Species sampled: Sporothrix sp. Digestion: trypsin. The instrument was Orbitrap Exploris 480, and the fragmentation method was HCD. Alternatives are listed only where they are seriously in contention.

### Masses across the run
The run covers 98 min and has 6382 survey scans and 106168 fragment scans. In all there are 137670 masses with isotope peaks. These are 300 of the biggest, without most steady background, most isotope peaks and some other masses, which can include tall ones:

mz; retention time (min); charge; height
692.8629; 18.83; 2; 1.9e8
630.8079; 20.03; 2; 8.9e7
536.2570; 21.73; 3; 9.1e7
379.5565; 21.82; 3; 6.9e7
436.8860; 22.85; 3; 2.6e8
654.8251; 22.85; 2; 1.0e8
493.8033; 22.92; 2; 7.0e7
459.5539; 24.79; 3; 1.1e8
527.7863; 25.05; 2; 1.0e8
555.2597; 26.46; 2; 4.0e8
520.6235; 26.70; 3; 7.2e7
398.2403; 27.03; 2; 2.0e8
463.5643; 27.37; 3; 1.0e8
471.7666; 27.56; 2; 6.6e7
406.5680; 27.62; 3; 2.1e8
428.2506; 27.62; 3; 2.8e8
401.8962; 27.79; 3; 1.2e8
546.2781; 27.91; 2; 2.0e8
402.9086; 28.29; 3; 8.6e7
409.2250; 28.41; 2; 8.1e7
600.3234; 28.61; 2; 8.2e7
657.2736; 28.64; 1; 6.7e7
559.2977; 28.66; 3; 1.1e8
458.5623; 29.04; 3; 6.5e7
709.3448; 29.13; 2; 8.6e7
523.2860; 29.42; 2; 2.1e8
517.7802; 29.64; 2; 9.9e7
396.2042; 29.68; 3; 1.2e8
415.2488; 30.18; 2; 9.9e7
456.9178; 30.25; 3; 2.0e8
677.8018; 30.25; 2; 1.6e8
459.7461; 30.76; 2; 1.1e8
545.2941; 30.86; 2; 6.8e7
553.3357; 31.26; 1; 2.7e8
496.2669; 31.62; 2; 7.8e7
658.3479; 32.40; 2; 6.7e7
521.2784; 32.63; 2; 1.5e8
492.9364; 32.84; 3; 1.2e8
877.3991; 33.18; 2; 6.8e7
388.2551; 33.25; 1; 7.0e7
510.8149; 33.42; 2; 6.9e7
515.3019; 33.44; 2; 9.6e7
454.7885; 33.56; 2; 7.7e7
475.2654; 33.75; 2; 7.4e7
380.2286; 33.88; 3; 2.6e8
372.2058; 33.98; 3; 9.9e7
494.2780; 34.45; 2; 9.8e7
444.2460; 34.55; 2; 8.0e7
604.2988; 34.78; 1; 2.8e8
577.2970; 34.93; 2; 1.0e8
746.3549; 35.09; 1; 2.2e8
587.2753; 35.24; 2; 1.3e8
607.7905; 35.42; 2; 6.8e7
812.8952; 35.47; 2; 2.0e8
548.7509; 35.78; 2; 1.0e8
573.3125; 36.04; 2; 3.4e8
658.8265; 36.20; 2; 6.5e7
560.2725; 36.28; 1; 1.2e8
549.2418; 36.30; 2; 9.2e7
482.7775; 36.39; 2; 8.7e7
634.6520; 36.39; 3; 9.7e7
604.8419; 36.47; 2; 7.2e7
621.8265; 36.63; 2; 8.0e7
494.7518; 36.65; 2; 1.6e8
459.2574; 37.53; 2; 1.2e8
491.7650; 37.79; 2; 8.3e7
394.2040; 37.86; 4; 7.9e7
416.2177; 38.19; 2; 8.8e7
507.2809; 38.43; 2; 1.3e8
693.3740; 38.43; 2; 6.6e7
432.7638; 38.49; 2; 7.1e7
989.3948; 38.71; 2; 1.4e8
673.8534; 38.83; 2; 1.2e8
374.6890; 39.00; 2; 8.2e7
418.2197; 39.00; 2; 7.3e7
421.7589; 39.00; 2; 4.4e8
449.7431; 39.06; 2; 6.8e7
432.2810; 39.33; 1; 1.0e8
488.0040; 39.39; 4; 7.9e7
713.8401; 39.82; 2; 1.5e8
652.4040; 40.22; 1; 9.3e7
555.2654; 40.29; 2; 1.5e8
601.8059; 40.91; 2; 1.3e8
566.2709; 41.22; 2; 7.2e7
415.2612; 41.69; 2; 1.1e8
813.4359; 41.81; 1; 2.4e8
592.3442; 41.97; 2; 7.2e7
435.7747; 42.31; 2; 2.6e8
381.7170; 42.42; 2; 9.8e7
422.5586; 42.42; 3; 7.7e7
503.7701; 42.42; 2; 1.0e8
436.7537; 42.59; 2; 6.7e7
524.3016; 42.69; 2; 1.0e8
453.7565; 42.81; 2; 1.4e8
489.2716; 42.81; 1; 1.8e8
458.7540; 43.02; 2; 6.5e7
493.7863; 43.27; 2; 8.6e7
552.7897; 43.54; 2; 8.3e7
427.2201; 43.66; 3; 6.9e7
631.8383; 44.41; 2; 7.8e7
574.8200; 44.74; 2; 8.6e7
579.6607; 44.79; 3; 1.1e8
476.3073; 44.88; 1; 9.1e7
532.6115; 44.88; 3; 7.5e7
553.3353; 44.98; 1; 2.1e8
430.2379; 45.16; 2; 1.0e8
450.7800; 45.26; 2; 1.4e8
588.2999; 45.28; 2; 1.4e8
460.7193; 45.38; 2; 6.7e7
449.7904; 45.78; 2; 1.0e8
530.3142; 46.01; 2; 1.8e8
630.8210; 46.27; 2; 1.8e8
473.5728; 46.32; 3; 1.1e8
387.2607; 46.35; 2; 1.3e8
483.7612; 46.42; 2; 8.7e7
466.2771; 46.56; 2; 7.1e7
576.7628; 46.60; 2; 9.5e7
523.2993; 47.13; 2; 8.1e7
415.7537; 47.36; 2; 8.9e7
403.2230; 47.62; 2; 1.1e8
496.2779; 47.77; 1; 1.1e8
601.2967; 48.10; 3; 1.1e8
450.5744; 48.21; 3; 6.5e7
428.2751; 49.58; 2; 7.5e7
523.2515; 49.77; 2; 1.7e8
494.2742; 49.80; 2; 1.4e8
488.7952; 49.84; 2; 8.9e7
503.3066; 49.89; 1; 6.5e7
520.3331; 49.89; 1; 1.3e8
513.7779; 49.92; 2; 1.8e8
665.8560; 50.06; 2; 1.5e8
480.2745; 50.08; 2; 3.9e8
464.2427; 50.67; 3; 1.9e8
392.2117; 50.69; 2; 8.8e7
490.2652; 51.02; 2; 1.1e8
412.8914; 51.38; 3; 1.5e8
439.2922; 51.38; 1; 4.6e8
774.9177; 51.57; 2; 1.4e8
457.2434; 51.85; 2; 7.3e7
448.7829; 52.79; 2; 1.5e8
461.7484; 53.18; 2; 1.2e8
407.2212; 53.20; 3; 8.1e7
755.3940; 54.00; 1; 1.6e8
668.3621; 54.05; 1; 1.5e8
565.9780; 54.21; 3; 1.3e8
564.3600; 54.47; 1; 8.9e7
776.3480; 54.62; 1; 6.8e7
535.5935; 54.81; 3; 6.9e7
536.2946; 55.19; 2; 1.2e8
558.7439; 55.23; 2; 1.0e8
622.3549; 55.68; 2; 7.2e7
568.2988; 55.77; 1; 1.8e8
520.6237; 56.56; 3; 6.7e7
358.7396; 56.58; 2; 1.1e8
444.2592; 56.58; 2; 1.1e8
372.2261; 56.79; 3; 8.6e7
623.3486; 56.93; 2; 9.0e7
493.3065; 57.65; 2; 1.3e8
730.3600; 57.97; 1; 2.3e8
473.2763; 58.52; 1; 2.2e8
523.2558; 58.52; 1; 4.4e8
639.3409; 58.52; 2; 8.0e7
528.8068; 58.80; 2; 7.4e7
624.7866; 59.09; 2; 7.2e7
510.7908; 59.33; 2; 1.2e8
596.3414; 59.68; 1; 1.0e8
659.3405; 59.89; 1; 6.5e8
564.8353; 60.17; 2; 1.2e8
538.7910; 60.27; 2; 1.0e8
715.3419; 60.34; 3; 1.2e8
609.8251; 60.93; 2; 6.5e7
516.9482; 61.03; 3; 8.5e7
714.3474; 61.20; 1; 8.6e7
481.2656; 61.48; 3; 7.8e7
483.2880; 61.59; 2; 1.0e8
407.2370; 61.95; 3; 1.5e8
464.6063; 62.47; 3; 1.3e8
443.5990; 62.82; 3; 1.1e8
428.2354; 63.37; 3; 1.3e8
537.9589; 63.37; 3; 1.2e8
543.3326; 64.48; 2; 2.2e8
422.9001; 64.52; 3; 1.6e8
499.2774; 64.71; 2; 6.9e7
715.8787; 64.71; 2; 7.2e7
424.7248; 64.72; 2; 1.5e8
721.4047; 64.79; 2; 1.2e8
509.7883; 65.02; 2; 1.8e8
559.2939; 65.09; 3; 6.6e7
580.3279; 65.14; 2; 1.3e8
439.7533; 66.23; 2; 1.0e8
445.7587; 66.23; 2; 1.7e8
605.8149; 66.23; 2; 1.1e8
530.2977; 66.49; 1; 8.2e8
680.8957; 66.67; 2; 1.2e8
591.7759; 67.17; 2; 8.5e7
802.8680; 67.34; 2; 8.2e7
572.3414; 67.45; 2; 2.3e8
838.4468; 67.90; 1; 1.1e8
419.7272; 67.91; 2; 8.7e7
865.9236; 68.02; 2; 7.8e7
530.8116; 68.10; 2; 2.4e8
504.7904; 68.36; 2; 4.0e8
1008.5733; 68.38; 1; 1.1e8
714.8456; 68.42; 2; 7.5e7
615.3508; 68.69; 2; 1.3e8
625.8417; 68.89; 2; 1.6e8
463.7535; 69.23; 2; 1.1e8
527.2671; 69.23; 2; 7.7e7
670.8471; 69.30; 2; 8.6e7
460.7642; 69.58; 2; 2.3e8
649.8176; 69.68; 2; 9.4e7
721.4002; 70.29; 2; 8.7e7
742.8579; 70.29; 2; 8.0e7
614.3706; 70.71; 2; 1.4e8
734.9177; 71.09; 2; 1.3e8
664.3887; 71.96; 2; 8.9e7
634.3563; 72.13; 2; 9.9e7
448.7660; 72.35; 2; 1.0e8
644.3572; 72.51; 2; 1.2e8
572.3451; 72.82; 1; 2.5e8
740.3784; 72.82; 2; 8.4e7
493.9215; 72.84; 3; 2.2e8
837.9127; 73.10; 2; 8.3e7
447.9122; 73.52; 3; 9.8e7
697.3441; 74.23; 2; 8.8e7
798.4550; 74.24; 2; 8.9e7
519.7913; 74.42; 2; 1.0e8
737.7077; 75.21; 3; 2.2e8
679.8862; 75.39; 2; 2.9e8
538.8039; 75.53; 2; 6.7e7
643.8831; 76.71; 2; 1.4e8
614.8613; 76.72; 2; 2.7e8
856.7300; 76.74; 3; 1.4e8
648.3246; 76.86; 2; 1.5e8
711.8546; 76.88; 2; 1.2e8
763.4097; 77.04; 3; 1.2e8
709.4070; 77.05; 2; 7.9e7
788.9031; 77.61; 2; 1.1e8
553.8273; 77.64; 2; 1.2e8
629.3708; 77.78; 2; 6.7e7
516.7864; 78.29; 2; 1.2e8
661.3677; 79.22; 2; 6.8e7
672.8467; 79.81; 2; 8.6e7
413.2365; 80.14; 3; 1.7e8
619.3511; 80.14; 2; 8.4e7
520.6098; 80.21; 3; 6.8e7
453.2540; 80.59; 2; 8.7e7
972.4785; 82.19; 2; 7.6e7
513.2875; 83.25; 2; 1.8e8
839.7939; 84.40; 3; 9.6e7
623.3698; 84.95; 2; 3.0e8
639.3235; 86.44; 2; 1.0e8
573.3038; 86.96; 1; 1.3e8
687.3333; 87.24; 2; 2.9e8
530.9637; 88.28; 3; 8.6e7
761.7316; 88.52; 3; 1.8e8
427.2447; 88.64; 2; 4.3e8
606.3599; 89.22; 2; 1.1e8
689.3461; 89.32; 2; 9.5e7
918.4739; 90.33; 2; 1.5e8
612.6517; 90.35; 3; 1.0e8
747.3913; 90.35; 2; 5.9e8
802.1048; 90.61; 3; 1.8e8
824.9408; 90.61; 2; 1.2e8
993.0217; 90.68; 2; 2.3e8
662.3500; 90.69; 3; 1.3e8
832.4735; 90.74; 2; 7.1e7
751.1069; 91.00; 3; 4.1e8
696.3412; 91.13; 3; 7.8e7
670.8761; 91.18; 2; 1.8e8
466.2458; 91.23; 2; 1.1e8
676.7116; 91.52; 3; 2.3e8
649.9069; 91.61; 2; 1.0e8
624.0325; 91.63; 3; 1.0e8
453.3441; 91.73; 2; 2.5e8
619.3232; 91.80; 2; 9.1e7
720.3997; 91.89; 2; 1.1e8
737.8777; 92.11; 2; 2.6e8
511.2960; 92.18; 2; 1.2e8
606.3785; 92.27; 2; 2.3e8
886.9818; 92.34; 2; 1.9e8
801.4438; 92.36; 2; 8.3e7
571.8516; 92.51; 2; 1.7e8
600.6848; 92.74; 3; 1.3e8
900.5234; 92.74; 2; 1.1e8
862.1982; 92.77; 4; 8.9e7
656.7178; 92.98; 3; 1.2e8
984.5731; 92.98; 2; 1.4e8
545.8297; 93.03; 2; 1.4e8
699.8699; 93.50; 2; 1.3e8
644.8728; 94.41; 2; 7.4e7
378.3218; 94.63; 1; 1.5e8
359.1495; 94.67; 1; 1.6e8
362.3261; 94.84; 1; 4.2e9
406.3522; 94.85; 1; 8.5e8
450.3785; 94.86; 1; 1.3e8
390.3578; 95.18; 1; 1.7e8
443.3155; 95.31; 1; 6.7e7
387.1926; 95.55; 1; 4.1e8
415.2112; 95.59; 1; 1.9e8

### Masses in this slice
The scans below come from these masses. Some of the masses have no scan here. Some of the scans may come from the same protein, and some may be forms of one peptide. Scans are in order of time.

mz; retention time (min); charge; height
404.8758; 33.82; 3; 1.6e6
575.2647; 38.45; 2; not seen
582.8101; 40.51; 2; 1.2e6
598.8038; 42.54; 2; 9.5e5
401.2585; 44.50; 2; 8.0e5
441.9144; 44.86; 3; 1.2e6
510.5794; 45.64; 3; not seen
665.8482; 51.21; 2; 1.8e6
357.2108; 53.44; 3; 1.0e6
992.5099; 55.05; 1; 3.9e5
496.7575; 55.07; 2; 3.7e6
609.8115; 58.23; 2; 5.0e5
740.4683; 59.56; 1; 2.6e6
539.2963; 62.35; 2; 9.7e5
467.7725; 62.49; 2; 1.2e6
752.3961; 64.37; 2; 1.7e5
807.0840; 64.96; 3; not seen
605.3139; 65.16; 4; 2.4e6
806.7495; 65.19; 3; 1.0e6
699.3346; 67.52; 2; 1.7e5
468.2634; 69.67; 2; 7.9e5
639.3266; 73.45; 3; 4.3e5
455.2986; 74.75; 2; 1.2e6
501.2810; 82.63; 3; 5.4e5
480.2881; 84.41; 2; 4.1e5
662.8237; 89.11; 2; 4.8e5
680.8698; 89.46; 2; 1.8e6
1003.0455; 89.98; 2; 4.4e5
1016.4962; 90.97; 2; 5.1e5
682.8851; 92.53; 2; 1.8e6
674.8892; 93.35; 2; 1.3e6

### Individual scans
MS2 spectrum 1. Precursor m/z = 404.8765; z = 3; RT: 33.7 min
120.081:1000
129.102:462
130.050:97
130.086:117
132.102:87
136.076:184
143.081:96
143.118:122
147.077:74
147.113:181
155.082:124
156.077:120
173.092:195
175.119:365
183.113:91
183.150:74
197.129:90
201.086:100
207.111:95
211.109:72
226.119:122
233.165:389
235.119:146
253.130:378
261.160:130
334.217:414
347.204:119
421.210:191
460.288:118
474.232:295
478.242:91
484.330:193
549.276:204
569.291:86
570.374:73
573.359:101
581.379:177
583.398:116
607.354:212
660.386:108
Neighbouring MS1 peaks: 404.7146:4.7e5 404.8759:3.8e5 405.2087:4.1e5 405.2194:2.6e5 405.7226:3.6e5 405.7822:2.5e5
Assignments:
| m/z | ion |
|---|---|
| 120.081 | imm F |
| 175.119 | y1 |
| 211.109 | b2-NH3 |
| 474.232 | y4 |
Peptide: VQLFNHPSDR, tentative, 60%
From: Glycogen [starch] synthase (GSY1, A0ABP0APV4, Sporothrix eucalyptigena), if the peptide is right

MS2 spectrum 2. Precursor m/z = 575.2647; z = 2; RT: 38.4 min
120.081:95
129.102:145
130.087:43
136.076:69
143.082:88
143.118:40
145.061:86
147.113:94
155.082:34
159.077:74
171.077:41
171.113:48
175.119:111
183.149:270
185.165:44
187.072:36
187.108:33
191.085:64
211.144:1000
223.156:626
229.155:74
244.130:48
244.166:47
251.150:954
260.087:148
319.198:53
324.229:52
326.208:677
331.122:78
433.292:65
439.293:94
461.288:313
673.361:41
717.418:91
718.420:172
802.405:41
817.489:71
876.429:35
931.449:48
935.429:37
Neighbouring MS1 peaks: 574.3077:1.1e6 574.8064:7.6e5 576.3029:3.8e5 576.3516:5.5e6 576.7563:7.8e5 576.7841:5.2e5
Assignments:
| m/z | ion |
|---|---|
| 175.119 | y1 |
| 191.085 | a2 |
| 673.361 | y7 |
| 802.405 | y8 |
| 931.449 | y9 |
Peptide: SMEEADALAGR, fair, 75% or TGDGDIDDLTK, speculative, 10%
From: ABC transporter domain-containing protein (SEUCBS140593_008753, A0ABP0CP69, Sporothrix eucalyptigena), if the peptide is right

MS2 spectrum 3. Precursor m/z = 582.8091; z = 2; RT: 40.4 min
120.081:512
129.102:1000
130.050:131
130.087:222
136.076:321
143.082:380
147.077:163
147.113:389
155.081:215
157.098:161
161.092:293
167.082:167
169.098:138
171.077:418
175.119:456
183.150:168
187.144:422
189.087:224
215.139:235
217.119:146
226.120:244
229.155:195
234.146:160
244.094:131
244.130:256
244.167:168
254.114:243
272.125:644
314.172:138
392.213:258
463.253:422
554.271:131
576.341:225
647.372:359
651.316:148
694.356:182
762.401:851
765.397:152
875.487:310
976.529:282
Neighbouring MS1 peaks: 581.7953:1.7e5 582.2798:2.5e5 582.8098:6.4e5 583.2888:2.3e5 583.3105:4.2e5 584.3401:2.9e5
Assignments:
| m/z | ion |
|---|---|
| 129.102 | y1-H2O |
| 130.087 | y1-NH3 |
| 147.113 | y1 |
| 161.092 | a2 |
| 171.077 | b2-H2O |
| 187.144 | int TL-CO |
| 189.087 | b2 |
| 215.139 | int TL |
| 217.119 | y2-NH3 |
| 234.146 | y2 |
| 272.125 | b3-H2O |
| 392.213 | y4 |
| 463.253 | y5 |
| 576.341 | y6 |
| 647.372 | y7 |
| 762.401 | y8 |
| 875.487 | y9 |
| 976.529 | y10 |
Peptide: STTLDAIAGTSK, firm, 99%
From: ABC transporter domain-containing protein (SEUCBS140593_008753, A0ABP0CP69, Sporothrix eucalyptigena)

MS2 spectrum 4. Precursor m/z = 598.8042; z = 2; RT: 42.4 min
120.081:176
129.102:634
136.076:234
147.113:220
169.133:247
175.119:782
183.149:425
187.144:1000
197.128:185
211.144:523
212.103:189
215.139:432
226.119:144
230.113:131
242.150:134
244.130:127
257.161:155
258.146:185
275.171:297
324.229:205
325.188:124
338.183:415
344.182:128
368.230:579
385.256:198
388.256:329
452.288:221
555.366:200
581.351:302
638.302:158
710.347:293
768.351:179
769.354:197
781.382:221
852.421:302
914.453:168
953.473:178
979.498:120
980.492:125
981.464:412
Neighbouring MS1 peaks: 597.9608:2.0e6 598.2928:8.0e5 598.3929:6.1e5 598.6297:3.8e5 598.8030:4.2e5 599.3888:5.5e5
Assignments:
| m/z | ion |
|---|---|
| 136.076 | imm Y |
| 175.119 | y1 |
| 338.183 | y2 |
| 710.347 | y6 |
| 781.382 | y7 |
Peptide: ALETAGVTDYR with an M+1 precursor, fair, 65%
From: ABC transporter domain-containing protein (SEUCBS140593_008753, A0ABP0CP69, Sporothrix eucalyptigena), if the peptide is right

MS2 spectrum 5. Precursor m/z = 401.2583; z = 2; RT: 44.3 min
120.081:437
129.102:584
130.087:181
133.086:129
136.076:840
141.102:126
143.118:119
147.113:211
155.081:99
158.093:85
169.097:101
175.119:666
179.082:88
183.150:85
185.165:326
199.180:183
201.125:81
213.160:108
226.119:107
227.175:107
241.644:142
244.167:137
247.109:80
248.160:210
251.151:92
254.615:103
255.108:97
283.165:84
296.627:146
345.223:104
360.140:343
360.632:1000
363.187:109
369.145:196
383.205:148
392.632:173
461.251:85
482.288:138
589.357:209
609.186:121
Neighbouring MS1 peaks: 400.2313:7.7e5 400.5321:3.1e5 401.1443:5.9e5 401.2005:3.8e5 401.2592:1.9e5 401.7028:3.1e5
Assignments:
| m/z | ion |
|---|---|
| 129.102 | y1-H2O |
| 130.087 | y1-NH3 |
| 147.113 | y1 |
| 185.165 | a2 |
| 213.160 | b2 |
| 248.160 | y2 |
| 363.187 | y3 |
| 589.357 | y5 |
Peptide: VLLIDTK, good, 90%
From: Glycogen [starch] synthase (GSY1, A0ABP0APV4, Sporothrix eucalyptigena)

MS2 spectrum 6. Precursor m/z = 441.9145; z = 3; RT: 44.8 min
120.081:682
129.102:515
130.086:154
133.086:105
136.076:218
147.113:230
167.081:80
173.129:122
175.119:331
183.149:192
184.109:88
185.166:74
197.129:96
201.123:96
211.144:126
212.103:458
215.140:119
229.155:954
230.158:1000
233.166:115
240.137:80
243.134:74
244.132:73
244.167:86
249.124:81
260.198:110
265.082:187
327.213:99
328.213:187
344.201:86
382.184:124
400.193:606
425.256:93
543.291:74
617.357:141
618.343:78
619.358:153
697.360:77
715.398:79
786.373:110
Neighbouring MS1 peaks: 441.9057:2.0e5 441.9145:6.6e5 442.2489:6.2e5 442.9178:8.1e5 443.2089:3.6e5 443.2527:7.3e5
Assignments:
| m/z | ion |
|---|---|
| 129.102 | y1-H2O |
| 130.086 | y1-NH3 |
| 147.113 | y1 |
| 249.124 | b4++ |
| 260.198 | y2 |
| 382.184 | b3-H2O |
| 400.193 | b3 |
| 617.357 | y5 |
Peptide: ERNPPIEEVIK, firm, 99%
From: Importin subunit alpha (cut15, A0ABP0D3E4, Sporothrix eucalyptigena)

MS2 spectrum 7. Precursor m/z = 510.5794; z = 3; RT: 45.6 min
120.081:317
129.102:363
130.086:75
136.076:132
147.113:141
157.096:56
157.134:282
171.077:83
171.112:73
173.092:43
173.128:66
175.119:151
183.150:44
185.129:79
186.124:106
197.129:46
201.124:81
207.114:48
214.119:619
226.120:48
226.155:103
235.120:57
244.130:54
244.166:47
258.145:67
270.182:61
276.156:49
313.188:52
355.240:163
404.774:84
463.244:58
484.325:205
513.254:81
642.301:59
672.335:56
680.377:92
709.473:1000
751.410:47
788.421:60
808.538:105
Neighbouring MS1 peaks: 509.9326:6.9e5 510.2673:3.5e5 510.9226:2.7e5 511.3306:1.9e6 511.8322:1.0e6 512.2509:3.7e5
Assignments:
| m/z | ion |
|---|---|
| 175.119 | y1 |
| 513.254 | y5 |
| 642.301 | y6 |
Peptide: GSSLISDDLEGSHGR, tentative, 60%
From: Pentatricopeptide repeat protein (SEUCBS140593_002912, A0ABP0BBH3, Sporothrix eucalyptigena), if the peptide is right

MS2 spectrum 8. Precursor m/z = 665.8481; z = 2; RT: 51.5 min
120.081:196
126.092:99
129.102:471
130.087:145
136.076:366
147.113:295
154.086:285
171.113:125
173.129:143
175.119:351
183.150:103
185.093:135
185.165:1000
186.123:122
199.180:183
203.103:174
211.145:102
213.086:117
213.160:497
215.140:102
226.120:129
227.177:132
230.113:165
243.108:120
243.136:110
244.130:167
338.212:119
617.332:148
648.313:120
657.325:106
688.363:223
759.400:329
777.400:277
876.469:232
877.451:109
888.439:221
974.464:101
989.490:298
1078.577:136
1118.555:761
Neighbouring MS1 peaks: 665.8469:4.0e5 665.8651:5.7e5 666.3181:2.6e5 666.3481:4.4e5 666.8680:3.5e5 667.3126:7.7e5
Assignments:
| m/z | ion |
|---|---|
| 175.119 | y1 |
| 185.165 | a2 |
| 213.160 | b2 |
| 617.332 | y5 |
| 688.363 | y6 |
| 759.400 | y7 |
| 888.439 | y8 |
| 989.490 | y9 |
Peptide: VLETEAAAEELR, firm, 99%
From: Pre-mRNA-splicing factor SPF27 (SEUCBS140593_003703, A0ABP0BH01, Sporothrix eucalyptigena)

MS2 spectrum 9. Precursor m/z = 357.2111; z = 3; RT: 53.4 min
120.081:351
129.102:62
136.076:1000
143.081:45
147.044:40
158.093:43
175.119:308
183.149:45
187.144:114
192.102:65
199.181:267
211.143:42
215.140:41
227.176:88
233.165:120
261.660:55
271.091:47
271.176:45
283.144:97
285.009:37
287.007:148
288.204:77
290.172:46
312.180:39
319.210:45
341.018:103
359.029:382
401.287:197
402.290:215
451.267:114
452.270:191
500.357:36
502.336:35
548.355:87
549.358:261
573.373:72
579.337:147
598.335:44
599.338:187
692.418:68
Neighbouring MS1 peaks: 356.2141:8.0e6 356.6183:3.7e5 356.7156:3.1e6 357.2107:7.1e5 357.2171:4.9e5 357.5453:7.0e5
Assignments:
| m/z | ion |
|---|---|
| 136.076 | imm Y |
| 158.093 | y1-NH3 |
| 175.119 | y1 |
| 261.660 | y4++ |
| 290.172 | y5++ |
| 312.180 | y2 |
| 579.337 | y5 |
| 692.418 | y6 |
Peptide: YTLIGPLHR, firm, 99%
From: Glycogen [starch] synthase (GSY1, A0ABP0APV4, Sporothrix eucalyptigena)

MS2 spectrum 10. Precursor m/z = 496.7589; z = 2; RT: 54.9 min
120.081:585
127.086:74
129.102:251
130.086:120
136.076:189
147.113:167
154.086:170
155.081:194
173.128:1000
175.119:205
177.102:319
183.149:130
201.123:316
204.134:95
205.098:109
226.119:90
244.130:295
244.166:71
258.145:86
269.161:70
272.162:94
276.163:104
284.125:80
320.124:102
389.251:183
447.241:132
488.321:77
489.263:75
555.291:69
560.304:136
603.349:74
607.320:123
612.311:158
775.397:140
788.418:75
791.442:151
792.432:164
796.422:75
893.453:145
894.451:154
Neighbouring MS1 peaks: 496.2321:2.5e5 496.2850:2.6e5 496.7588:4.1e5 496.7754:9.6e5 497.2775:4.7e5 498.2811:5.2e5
Assignments:
| m/z | ion |
|---|---|
| 120.081 | imm F |
| 129.102 | y1-H2O |
| 130.086 | y1-NH3 |
| 147.113 | y1 |
| 177.102 | a2 |
| 204.134 | y2 |
| 205.098 | b2 |
| 320.124 | b3 |
| 489.263 | y5 |
| 560.304 | y6 |
| 788.418 | y8 |
Peptide: GFDIAGVEGK, good, 90%
From: Phosphotransferase (hxk1, A0ABP0BGK5, Sporothrix eucalyptigena)

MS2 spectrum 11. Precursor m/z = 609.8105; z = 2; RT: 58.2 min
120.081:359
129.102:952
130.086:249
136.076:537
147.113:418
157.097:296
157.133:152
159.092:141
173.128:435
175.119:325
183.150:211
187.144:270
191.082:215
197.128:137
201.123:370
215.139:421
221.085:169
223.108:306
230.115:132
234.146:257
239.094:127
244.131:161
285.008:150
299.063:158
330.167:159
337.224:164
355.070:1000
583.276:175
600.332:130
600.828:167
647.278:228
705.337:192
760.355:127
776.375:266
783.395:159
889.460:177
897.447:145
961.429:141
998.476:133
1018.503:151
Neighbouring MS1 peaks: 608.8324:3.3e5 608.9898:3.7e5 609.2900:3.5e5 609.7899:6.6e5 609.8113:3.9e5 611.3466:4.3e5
Assignments:
| m/z | ion |
|---|---|
| 173.128 | a2 |
| 175.119 | y1 |
| 201.123 | b2 |
| 330.167 | b3 |
| 705.337 | y5 |
| 776.375 | y6 |
| 889.460 | y7 |
| 1018.503 | y8 |
Peptide: SLELAEIC(cam)QR, firm, 99%
From: Methylenetetrahydrofolate reductase 1 (MET12, A0ABP0C750, Sporothrix eucalyptigena)

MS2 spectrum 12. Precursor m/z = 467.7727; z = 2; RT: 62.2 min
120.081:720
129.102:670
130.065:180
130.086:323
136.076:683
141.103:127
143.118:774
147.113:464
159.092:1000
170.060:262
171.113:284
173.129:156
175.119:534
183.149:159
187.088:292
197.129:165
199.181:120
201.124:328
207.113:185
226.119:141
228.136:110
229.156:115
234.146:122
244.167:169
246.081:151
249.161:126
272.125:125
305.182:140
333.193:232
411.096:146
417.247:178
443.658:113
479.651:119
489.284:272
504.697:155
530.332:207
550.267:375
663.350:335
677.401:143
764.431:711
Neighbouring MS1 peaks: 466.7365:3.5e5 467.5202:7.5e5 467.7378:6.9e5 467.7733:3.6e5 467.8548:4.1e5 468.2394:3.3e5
Assignments:
| m/z | ion |
|---|---|
| 120.081 | imm F |
| 143.118 | a2 |
| 171.113 | b2 |
| 175.119 | y1 |
| 417.247 | y3 |
| 530.332 | y4 |
| 677.401 | y5 |
| 764.431 | y6 |
Peptide: AVSFIIER, firm, 98%
From: Methylenetetrahydrofolate reductase 1 (MET12, A0ABP0C750, Sporothrix eucalyptigena)

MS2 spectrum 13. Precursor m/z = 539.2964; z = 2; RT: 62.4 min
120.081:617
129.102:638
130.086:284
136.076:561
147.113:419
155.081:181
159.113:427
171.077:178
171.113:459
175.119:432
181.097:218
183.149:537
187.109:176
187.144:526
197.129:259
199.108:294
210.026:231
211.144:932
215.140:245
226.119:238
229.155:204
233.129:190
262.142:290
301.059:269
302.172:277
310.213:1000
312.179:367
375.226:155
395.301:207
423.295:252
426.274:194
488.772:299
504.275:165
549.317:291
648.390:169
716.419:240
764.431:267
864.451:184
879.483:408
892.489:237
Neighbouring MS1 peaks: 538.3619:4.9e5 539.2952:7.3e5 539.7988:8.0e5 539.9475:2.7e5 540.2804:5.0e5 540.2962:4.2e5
Assignments:
| m/z | ion |
|---|---|
| 129.102 | y1-H2O |
| 130.086 | y1-NH3 |
| 136.076 | imm Y |
| 147.113 | y1 |
| 171.113 | a2 |
| 181.097 | b2-H2O |
| 199.108 | b2 |
| 262.142 | y2 |
| 375.226 | y3 |
| 488.772 | y8++ |
| 716.419 | y6 |
| 879.483 | y7 |
Peptide: TPYDIIIDK, firm, 99%
From: Phosphotransferase (hxk1, A0ABP0BGK5, Sporothrix eucalyptigena)

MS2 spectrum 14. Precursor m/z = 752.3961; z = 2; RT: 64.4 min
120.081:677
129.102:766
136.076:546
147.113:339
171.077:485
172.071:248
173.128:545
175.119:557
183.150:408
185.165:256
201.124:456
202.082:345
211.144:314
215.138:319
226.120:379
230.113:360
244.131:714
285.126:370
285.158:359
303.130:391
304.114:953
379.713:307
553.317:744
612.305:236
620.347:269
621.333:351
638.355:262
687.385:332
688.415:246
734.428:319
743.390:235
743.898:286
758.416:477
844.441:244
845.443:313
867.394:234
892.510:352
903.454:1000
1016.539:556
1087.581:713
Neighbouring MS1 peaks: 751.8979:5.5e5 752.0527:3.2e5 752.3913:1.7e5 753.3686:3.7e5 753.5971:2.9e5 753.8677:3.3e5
Assignments:
| m/z | ion |
|---|---|
| 175.119 | y1 |
| 202.082 | b2 |
| 303.130 | b3 |
| 687.385 | y7 |
| 903.454 | y9 |
| 1016.539 | y10 |
| 1087.581 | y11 |
Peptide: SNTLAISEGEGVLGR with an M+1 precursor, firm, 99%
From: Methylenetetrahydrofolate reductase 1 (MET12, A0ABP0C750, Sporothrix eucalyptigena)

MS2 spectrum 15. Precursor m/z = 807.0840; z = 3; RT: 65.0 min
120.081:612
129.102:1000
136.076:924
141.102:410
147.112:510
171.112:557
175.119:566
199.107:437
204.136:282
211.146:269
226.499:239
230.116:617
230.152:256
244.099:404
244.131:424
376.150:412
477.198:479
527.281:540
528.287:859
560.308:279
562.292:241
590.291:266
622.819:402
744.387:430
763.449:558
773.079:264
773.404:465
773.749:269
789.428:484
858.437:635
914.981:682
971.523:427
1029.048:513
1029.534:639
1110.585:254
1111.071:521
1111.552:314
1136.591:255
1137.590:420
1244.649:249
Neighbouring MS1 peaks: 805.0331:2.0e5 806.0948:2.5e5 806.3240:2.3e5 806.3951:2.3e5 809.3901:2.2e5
Assignments:
| m/z | ion |
|---|---|
| 120.081 | imm F |
| 129.102 | y1-H2O |
| 136.076 | imm Y |
| 147.112 | y1 |
| 171.112 | a2 |
| 199.107 | b2 |
| 244.131 | int DK |
| 376.150 | int PYD |
| 477.198 | b4 |
| 590.291 | b5 |
| 622.819 | y11++ |
| 744.387 | y13++ |
| 858.437 | y15++ |
| 914.981 | y16++ |
| 971.523 | y17++ |
| 1029.048 | y18++ |
| 1110.585 | y19++ |
| 1244.649 | y11 |
Peptide: TPYDIIIDKDSPRPGQQAFEK with an M+1 precursor, good, 90%
From: Phosphotransferase (hxk1, A0ABP0BGK5, Sporothrix eucalyptigena)

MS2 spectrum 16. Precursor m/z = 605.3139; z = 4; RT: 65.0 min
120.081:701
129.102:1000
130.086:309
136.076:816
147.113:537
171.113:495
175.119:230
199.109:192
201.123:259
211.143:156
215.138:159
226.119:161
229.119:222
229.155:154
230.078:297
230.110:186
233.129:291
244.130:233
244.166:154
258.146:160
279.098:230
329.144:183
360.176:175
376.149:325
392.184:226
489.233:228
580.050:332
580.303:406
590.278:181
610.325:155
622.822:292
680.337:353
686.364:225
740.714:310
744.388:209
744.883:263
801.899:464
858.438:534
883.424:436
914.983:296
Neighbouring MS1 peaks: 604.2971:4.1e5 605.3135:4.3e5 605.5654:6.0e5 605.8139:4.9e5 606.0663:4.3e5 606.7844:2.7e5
Assignments:
| m/z | ion |
|---|---|
| 120.081 | imm F |
| 129.102 | y1-H2O |
| 130.086 | y1-NH3 |
| 136.076 | imm Y |
| 147.113 | y1 |
| 171.113 | a2 |
| 199.109 | b2 |
| 201.123 | int DI-CO |
| 229.119 | int DI |
| 244.130 | int DK |
| 258.146 | y2-H2O |
| 279.098 | int YD |
| 376.149 | int PYD |
| 392.184 | int YDI |
| 489.233 | int PYDI |
| 580.050 | y20++++ |
| 580.303 | y20++++ iso1 |
| 590.278 | b5 |
| 610.325 | y16+++ |
| 622.822 | y11++ |
| 680.337 | y12++ |
| 686.364 | y18+++ |
| 740.714 | y19+++ |
| 744.388 | y13++ |
| 744.883 | y13++ iso1 |
| 801.899 | y14++ |
| 858.438 | y15++ |
| 914.983 | y16++ |
Peptide: TPYDIIIDKDSPRPGQQAFEK, good, 90%
From: Phosphotransferase (hxk1, A0ABP0BGK5, Sporothrix eucalyptigena)

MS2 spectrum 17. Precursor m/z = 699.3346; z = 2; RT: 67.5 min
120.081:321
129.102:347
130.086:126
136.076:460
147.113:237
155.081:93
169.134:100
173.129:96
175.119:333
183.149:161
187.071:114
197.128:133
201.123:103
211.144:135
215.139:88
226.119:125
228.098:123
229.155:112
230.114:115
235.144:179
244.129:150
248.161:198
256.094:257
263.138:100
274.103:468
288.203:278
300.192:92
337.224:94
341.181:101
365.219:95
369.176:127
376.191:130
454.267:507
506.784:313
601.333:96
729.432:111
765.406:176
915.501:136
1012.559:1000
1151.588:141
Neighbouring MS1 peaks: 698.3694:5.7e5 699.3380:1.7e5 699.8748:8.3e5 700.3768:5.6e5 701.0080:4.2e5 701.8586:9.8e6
Assignments:
| m/z | ion |
|---|---|
| 129.102 | y1-H2O |
| 130.086 | y1-NH3 |
| 136.076 | imm Y |
| 147.113 | y1 |
| 187.071 | b2 |
| 369.176 | b4-H2O |
Peptide: EGLSTEDYVAWK, tentative, 50% or EGSLTEDYVAWK, speculative, 5%
From: Glycogen [starch] synthase (GSY1, A0ABP0APV4, Sporothrix eucalyptigena), if the peptide is right

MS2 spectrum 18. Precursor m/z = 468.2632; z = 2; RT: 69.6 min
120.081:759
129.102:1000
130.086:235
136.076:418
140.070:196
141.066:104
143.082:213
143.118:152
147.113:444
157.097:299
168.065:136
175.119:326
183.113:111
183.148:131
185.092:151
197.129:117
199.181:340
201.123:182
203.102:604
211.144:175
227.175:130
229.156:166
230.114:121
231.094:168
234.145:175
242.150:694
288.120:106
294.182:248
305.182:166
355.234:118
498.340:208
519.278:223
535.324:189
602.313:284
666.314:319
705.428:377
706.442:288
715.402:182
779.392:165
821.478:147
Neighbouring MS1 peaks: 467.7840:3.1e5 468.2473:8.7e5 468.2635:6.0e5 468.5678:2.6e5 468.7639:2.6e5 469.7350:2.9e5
Assignments:
| m/z | ion |
|---|---|
| 120.081 | imm F |
| 129.102 | y1-H2O |
| 130.086 | y1-NH3 |
| 147.113 | y1 |
| 203.102 | a2 |
| 231.094 | b2 |
| 242.150 | int GIA |
| 288.120 | b3 |
| 294.182 | y2 |
| 355.234 | int IAGL |
| 535.324 | y5 |
| 705.428 | y7 |
Peptide: TEGIAGLFK, good, 85%
From: Carrier protein, mitochondrial (MTM1, A0ABP0CKU3, Sporothrix eucalyptigena)

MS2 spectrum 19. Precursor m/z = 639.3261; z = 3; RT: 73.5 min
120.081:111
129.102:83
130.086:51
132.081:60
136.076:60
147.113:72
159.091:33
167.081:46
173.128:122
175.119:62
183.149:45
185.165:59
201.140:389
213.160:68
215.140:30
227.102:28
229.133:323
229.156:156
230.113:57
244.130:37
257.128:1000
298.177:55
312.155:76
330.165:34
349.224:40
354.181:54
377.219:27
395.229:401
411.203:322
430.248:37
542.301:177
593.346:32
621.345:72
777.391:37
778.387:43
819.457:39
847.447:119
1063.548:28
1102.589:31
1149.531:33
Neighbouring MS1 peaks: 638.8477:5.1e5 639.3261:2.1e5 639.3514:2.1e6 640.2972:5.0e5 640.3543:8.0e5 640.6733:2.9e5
Assignments:
| m/z | ion |
|---|---|
| 173.128 | a2 |
| 175.119 | y1 |
| 1149.531 | y11 |
Peptide: SILLTTHSMEEADALAGR with an M+1 precursor, speculative, 25% or KDESKPAQNGAKGGAGGGSAK with an M+1 precursor, speculative, 10%
From: ABC transporter domain-containing protein (SEUCBS140593_008753, A0ABP0CP69, Sporothrix eucalyptigena), if the peptide is right

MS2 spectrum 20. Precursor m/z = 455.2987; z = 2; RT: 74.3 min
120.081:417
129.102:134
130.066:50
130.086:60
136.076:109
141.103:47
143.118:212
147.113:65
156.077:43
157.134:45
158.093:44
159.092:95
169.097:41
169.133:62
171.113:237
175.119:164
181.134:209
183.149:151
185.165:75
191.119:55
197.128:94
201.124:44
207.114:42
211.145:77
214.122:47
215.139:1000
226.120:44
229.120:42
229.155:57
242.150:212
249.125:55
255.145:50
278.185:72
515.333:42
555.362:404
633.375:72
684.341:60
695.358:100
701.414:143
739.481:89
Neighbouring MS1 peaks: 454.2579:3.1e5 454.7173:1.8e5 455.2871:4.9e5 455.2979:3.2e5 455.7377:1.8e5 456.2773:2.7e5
Assignments:
| m/z | ion |
|---|---|
| 143.118 | a2 |
| 158.093 | y1-NH3 |
| 171.113 | b2 |
| 175.119 | y1 |
| 242.150 | b3 |
| 255.145 | y2-NH3 |
| 278.185 | y5++ |
| 555.362 | y5 |
| 739.481 | y7 |
Peptide: VAALLGLPR, tentative, 50%
From: N-glycosylation protein EOS1 (SEPCBS119000_003953, A0ABP0DT57, Sporothrix epigloea), if the peptide is right

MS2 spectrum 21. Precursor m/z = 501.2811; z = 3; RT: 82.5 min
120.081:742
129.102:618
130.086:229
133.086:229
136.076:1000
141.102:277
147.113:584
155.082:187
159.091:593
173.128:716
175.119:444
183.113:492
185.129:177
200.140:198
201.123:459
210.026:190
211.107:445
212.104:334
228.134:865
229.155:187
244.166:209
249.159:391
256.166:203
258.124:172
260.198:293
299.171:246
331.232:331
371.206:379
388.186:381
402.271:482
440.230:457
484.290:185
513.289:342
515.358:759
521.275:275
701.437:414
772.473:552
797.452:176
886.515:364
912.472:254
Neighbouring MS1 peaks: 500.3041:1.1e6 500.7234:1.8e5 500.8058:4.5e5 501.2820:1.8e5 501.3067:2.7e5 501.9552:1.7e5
Assignments:
| m/z | ion |
|---|---|
| 129.102 | y1-H2O |
| 130.086 | y1-NH3 |
| 136.076 | imm Y |
| 147.113 | y1 |
| 249.159 | a2 |
| 371.206 | y3 |
| 484.290 | y4 |
| 513.289 | y9++ |
| 797.452 | y7 |
| 912.472 | y8 |
Peptide: LYSLLDAELLHSK, firm, 98%
From: Maturation and nuclear export of 40S ribosomal subunits interacting protein (NOC4, A0ABP0DW94, Sporothrix epigloea)

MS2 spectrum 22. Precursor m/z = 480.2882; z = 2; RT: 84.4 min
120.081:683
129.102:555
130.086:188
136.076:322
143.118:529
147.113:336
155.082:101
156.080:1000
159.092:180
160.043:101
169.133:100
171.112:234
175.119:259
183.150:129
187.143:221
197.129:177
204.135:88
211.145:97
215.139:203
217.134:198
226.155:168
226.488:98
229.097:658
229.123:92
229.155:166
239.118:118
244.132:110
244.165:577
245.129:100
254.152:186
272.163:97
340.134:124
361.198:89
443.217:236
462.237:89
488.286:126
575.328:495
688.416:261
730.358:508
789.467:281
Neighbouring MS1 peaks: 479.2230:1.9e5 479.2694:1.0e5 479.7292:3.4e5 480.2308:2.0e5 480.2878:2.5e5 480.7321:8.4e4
Assignments:
| m/z | ion |
|---|---|
| 143.118 | a2 |
| 159.092 | imm W |
| 171.112 | b2 |
| 175.119 | y1 |
| 244.165 | a3 |
| 254.152 | b3-H2O |
| 272.163 | b3 |
| 361.198 | y2 |
| 575.328 | y4 |
| 688.416 | y5 |
| 789.467 | y6 |
Peptide: GLTLTLWR, firm, 98%
From: Carrier protein, mitochondrial (MTM1, A0ABP0CKU3, Sporothrix eucalyptigena)

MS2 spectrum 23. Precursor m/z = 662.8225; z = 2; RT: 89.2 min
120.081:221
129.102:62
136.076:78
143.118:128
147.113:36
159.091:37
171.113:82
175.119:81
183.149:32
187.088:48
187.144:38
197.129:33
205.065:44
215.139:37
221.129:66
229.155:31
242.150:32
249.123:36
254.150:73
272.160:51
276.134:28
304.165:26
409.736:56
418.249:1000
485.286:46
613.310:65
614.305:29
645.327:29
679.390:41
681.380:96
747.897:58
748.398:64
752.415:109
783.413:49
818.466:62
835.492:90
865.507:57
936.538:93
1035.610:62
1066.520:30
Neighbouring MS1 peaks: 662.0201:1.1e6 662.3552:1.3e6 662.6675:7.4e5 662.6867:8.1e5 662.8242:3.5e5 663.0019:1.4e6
Assignments:
| m/z | ion |
|---|---|
| 120.081 | imm F |
| 129.102 | y1-H2O |
| 147.113 | y1 |
| 159.091 | imm W |
| 485.286 | y4-H2O |
| 1066.520 | y9 |
Peptide: AWSEEAFGIWK with an M+1 precursor, tentative, 40% or KTTGQTSGSGSSAR, speculative, 5%
From: Methylenetetrahydrofolate reductase 1 (MET12, A0ABP0C750, Sporothrix eucalyptigena), if the peptide is right

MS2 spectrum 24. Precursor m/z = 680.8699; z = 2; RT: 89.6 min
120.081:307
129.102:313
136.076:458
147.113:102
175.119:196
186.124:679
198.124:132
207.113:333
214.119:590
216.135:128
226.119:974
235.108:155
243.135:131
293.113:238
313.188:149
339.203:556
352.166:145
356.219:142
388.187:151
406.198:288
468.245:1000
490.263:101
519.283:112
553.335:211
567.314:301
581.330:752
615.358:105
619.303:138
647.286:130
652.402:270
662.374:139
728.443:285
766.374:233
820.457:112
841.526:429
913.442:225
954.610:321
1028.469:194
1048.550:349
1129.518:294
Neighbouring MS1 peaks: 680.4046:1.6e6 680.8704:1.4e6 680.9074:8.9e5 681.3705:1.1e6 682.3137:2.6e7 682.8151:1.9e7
Assignments:
| m/z | ion |
|---|---|
| 120.081 | imm F |
| 129.102 | y1-H2O |
| 147.113 | y1 |
| 186.124 | a2 |
| 214.119 | b2 |
| 313.188 | b3 |
| 820.457 | y8 |
| 1048.550 | y10 |
Peptide: NVVPMFEAALAAK, good, 90%
From: Phosphotransferase (hxk1, A0ABP0BGK5, Sporothrix eucalyptigena)

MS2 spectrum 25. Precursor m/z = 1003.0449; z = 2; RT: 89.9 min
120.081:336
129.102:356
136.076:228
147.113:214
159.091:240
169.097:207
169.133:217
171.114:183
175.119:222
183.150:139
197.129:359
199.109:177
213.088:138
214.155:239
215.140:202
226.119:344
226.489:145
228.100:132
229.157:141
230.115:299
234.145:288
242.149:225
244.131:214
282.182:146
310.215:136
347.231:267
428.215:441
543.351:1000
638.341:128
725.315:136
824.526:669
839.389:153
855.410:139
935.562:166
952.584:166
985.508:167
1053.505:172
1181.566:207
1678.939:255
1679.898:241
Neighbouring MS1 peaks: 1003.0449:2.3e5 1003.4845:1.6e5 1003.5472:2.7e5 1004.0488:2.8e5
Assignments:
| m/z | ion |
|---|---|
| 129.102 | y1-H2O |
| 147.113 | y1 |
| 159.091 | imm W |
| 169.097 | int PA |
| 169.133 | int PV-CO |
| 171.114 | a2 |
| 197.129 | int PV |
| 199.109 | b2 |
| 213.088 | int PD |
| 214.155 | int IQ-CO |
| 215.140 | int TI |
| 226.119 | int PQ |
| 234.145 | y2 |
| 242.149 | int IQ |
| 282.182 | int PAL |
| 310.215 | int LPV |
| 347.231 | y3 |
| 543.351 | y5 |
| 824.526 | y8 |
| 935.562 | y9-NH3 |
| 952.584 | y9 |
| 1053.505 | b9 |
| 1181.566 | b10 |
Peptide: TPQPDWNTIQPALPVLSK, firm, 99%
From: Importin subunit alpha (cut15, A0ABP0D3E4, Sporothrix eucalyptigena)

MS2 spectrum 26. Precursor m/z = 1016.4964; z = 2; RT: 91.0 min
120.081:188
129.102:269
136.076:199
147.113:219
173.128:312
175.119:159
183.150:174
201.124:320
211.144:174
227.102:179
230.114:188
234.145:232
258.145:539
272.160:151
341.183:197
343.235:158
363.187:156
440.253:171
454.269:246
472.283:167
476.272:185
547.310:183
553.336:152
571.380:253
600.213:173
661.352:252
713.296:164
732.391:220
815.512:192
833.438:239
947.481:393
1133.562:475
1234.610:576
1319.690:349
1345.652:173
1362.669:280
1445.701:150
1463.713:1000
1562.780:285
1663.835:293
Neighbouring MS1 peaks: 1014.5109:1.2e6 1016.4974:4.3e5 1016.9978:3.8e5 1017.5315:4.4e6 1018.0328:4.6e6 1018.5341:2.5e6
Assignments:
| m/z | ion |
|---|---|
| 120.081 | imm F |
| 129.102 | y1-H2O |
| 136.076 | imm Y |
| 147.113 | y1 |
| 183.150 | a2 |
| 211.144 | b2 |
| 343.235 | y3-H2O |
| 571.380 | y5 |
| 713.296 | b6 |
| 815.512 | y7 |
| 1319.690 | y11 |
Peptide: LPEEEDPDEYPFPLTLK, good, 90%
From: Glycogen [starch] synthase (GSY1, A0ABP0APV4, Sporothrix eucalyptigena)

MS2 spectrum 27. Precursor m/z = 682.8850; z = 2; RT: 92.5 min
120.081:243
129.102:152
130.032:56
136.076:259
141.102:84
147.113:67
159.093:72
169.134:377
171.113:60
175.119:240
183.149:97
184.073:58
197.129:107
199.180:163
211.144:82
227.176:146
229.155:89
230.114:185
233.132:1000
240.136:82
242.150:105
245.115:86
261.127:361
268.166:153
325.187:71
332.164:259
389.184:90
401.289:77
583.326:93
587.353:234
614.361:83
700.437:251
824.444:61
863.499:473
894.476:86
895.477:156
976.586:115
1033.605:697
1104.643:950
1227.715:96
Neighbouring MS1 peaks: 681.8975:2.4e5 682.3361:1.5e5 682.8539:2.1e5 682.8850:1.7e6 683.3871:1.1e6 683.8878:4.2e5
Assignments:
| m/z | ion |
|---|---|
| 136.076 | imm Y |
| 171.113 | int GL |
| 175.119 | y1 |
| 197.129 | b2-CH4SO |
| 199.180 | int LL-CO |
| 227.176 | int LL |
| 233.132 | a2 |
| 242.150 | int IAG |
| 261.127 | b2 |
| 268.166 | b3-CH4SO |
| 325.187 | b4-CH4SO |
| 332.164 | b3 |
| 389.184 | b4 |
| 401.289 | y3 |
| 587.353 | y5 |
| 700.437 | y6 |
| 863.499 | y7 |
| 976.586 | y8 |
| 1033.605 | y9 |
| 1104.643 | y10 |
Peptide: M(ox)IAGLYLGELLR, firm, 99%
From: Phosphotransferase (hxk1, A0ABP0BGK5, Sporothrix eucalyptigena)

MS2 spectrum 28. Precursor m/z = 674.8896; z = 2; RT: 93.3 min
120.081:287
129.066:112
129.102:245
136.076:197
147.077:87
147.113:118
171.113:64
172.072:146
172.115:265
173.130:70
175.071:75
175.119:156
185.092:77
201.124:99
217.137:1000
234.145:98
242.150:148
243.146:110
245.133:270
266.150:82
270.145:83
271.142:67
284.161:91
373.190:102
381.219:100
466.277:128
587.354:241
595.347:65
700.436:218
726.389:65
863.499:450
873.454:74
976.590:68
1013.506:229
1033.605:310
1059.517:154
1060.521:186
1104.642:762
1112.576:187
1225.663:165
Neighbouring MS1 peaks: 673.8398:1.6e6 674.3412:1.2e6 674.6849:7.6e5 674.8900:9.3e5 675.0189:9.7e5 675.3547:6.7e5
Against scan 27, this peptide measures about 15.99 Da lighter. Recurring here: scan 27's y1, y5, y6, y7, y8, y9 and y10. Shifted by that mass: that scan's b2 to 245.133, b4 to 373.190.
Assignments:
| m/z | ion |
|---|---|
| 129.066 | int AG |
| 136.076 | imm Y |
| 171.113 | int GL |
| 175.119 | y1 |
| 217.137 | a2 |
| 242.150 | int IAG |
| 245.133 | b2 |
| 373.190 | b4 |
| 587.354 | y5 |
| 700.436 | y6 |
| 863.499 | y7 |
| 976.590 | y8 |
| 1033.605 | y9 |
| 1104.642 | y10 |
Peptide: MIAGLYLGELLR, firm, 99%
From: Phosphotransferase (hxk1, A0ABP0BGK5, Sporothrix eucalyptigena)
Probable second peptide in the scan: SSIGEFMTLFSK (2+, m/z 673.84): y1 147.113, b2 175.071, y2 234.145, y5 595.347, y6 726.389, y7 873.454, y9 1059.517

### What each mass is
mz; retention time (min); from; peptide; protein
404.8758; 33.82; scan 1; VQLFNHPSDR (uncertain); GSY1, if the peptide is right
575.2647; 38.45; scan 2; SMEEADALAGR (uncertain); ABC transporter domain-containing protein (A0ABP0CP69), if the peptide is right
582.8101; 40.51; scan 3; STTLDAIAGTSK; ABC transporter domain-containing protein (A0ABP0CP69)
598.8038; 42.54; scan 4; ALETAGVTDYR with an M+1 precursor (uncertain); ABC transporter domain-containing protein (A0ABP0CP69), if the peptide is right
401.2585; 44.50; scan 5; VLLIDTK; GSY1
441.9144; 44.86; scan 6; ERNPPIEEVIK; cut15
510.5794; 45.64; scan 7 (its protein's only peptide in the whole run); GSSLISDDLEGSHGR (uncertain); Pentatricopeptide repeat protein (A0ABP0BBH3), if the peptide is right (rests on one peptide)
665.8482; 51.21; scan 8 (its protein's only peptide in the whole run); VLETEAAAEELR; Pre-mRNA-splicing factor SPF27 (A0ABP0BH01) (rests on one peptide)
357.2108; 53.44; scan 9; YTLIGPLHR; GSY1
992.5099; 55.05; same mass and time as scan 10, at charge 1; GFDIAGVEGK; hxk1
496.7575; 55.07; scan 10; GFDIAGVEGK; hxk1
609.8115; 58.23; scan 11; SLELAEIC(cam)QR; MET12
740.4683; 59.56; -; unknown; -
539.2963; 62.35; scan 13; TPYDIIIDK; hxk1
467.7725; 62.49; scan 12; AVSFIIER; MET12
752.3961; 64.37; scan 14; SNTLAISEGEGVLGR with an M+1 precursor; MET12
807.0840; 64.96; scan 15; TPYDIIIDKDSPRPGQQAFEK with an M+1 precursor; hxk1
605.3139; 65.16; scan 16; TPYDIIIDKDSPRPGQQAFEK; hxk1
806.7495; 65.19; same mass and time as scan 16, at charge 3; TPYDIIIDKDSPRPGQQAFEK; hxk1
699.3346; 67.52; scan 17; EGLSTEDYVAWK (uncertain); GSY1, if the peptide is right
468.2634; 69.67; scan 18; TEGIAGLFK; MTM1
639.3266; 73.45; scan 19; SILLTTHSMEEADALAGR with an M+1 precursor (only a guess); ABC transporter domain-containing protein (A0ABP0CP69), if the peptide is right
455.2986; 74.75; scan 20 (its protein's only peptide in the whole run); VAALLGLPR (only a guess); N-glycosylation protein EOS1 (A0ABP0DT57), if the peptide is right (rests on one peptide)
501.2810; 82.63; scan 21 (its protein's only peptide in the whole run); LYSLLDAELLHSK; NOC4 (rests on one peptide)
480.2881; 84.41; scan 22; GLTLTLWR; MTM1
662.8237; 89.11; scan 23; AWSEEAFGIWK with an M+1 precursor (only a guess); MET12, if the peptide is right
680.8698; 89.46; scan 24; NVVPMFEAALAAK; hxk1
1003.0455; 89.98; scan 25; TPQPDWNTIQPALPVLSK; cut15
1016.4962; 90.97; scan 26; LPEEEDPDEYPFPLTLK; GSY1
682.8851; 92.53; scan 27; M(ox)IAGLYLGELLR; hxk1
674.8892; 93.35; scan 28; MIAGLYLGELLR; hxk1

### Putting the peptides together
- Scans 5, 9 and 26: 3 peptides of Glycogen [starch] synthase (GSY1, A0ABP0APV4, Sporothrix eucalyptigena). These scans cover residues 50-58, 102-108 and 671-687 of its 706 residues. Scans 1 and 17 may belong here too.
- Scans 6 and 25: 2 peptides of Importin subunit alpha (cut15, A0ABP0D3E4, Sporothrix eucalyptigena). These scans cover residues 112-122 and 241-258 of its 552 residues.
- Scans 10, 13, 15, 16, 24, 27 and 28: 5 peptides of Phosphotransferase (hxk1, A0ABP0BGK5, Sporothrix eucalyptigena). These scans cover residues 180-202 and 283-315 of its 494 residues.
- Scans 11, 12 and 14: 3 peptides of Methylenetetrahydrofolate reductase 1 (MET12, A0ABP0C750, Sporothrix eucalyptigena). These scans cover residues 65-74, 308-315 and 426-440 of its 701 residues. Scan 23 may belong here too.
- Scans 18 and 22: 2 peptides of Carrier protein, mitochondrial (MTM1, A0ABP0CKU3, Sporothrix eucalyptigena). These scans cover residues 296-303 and 419-427 of its 469 residues.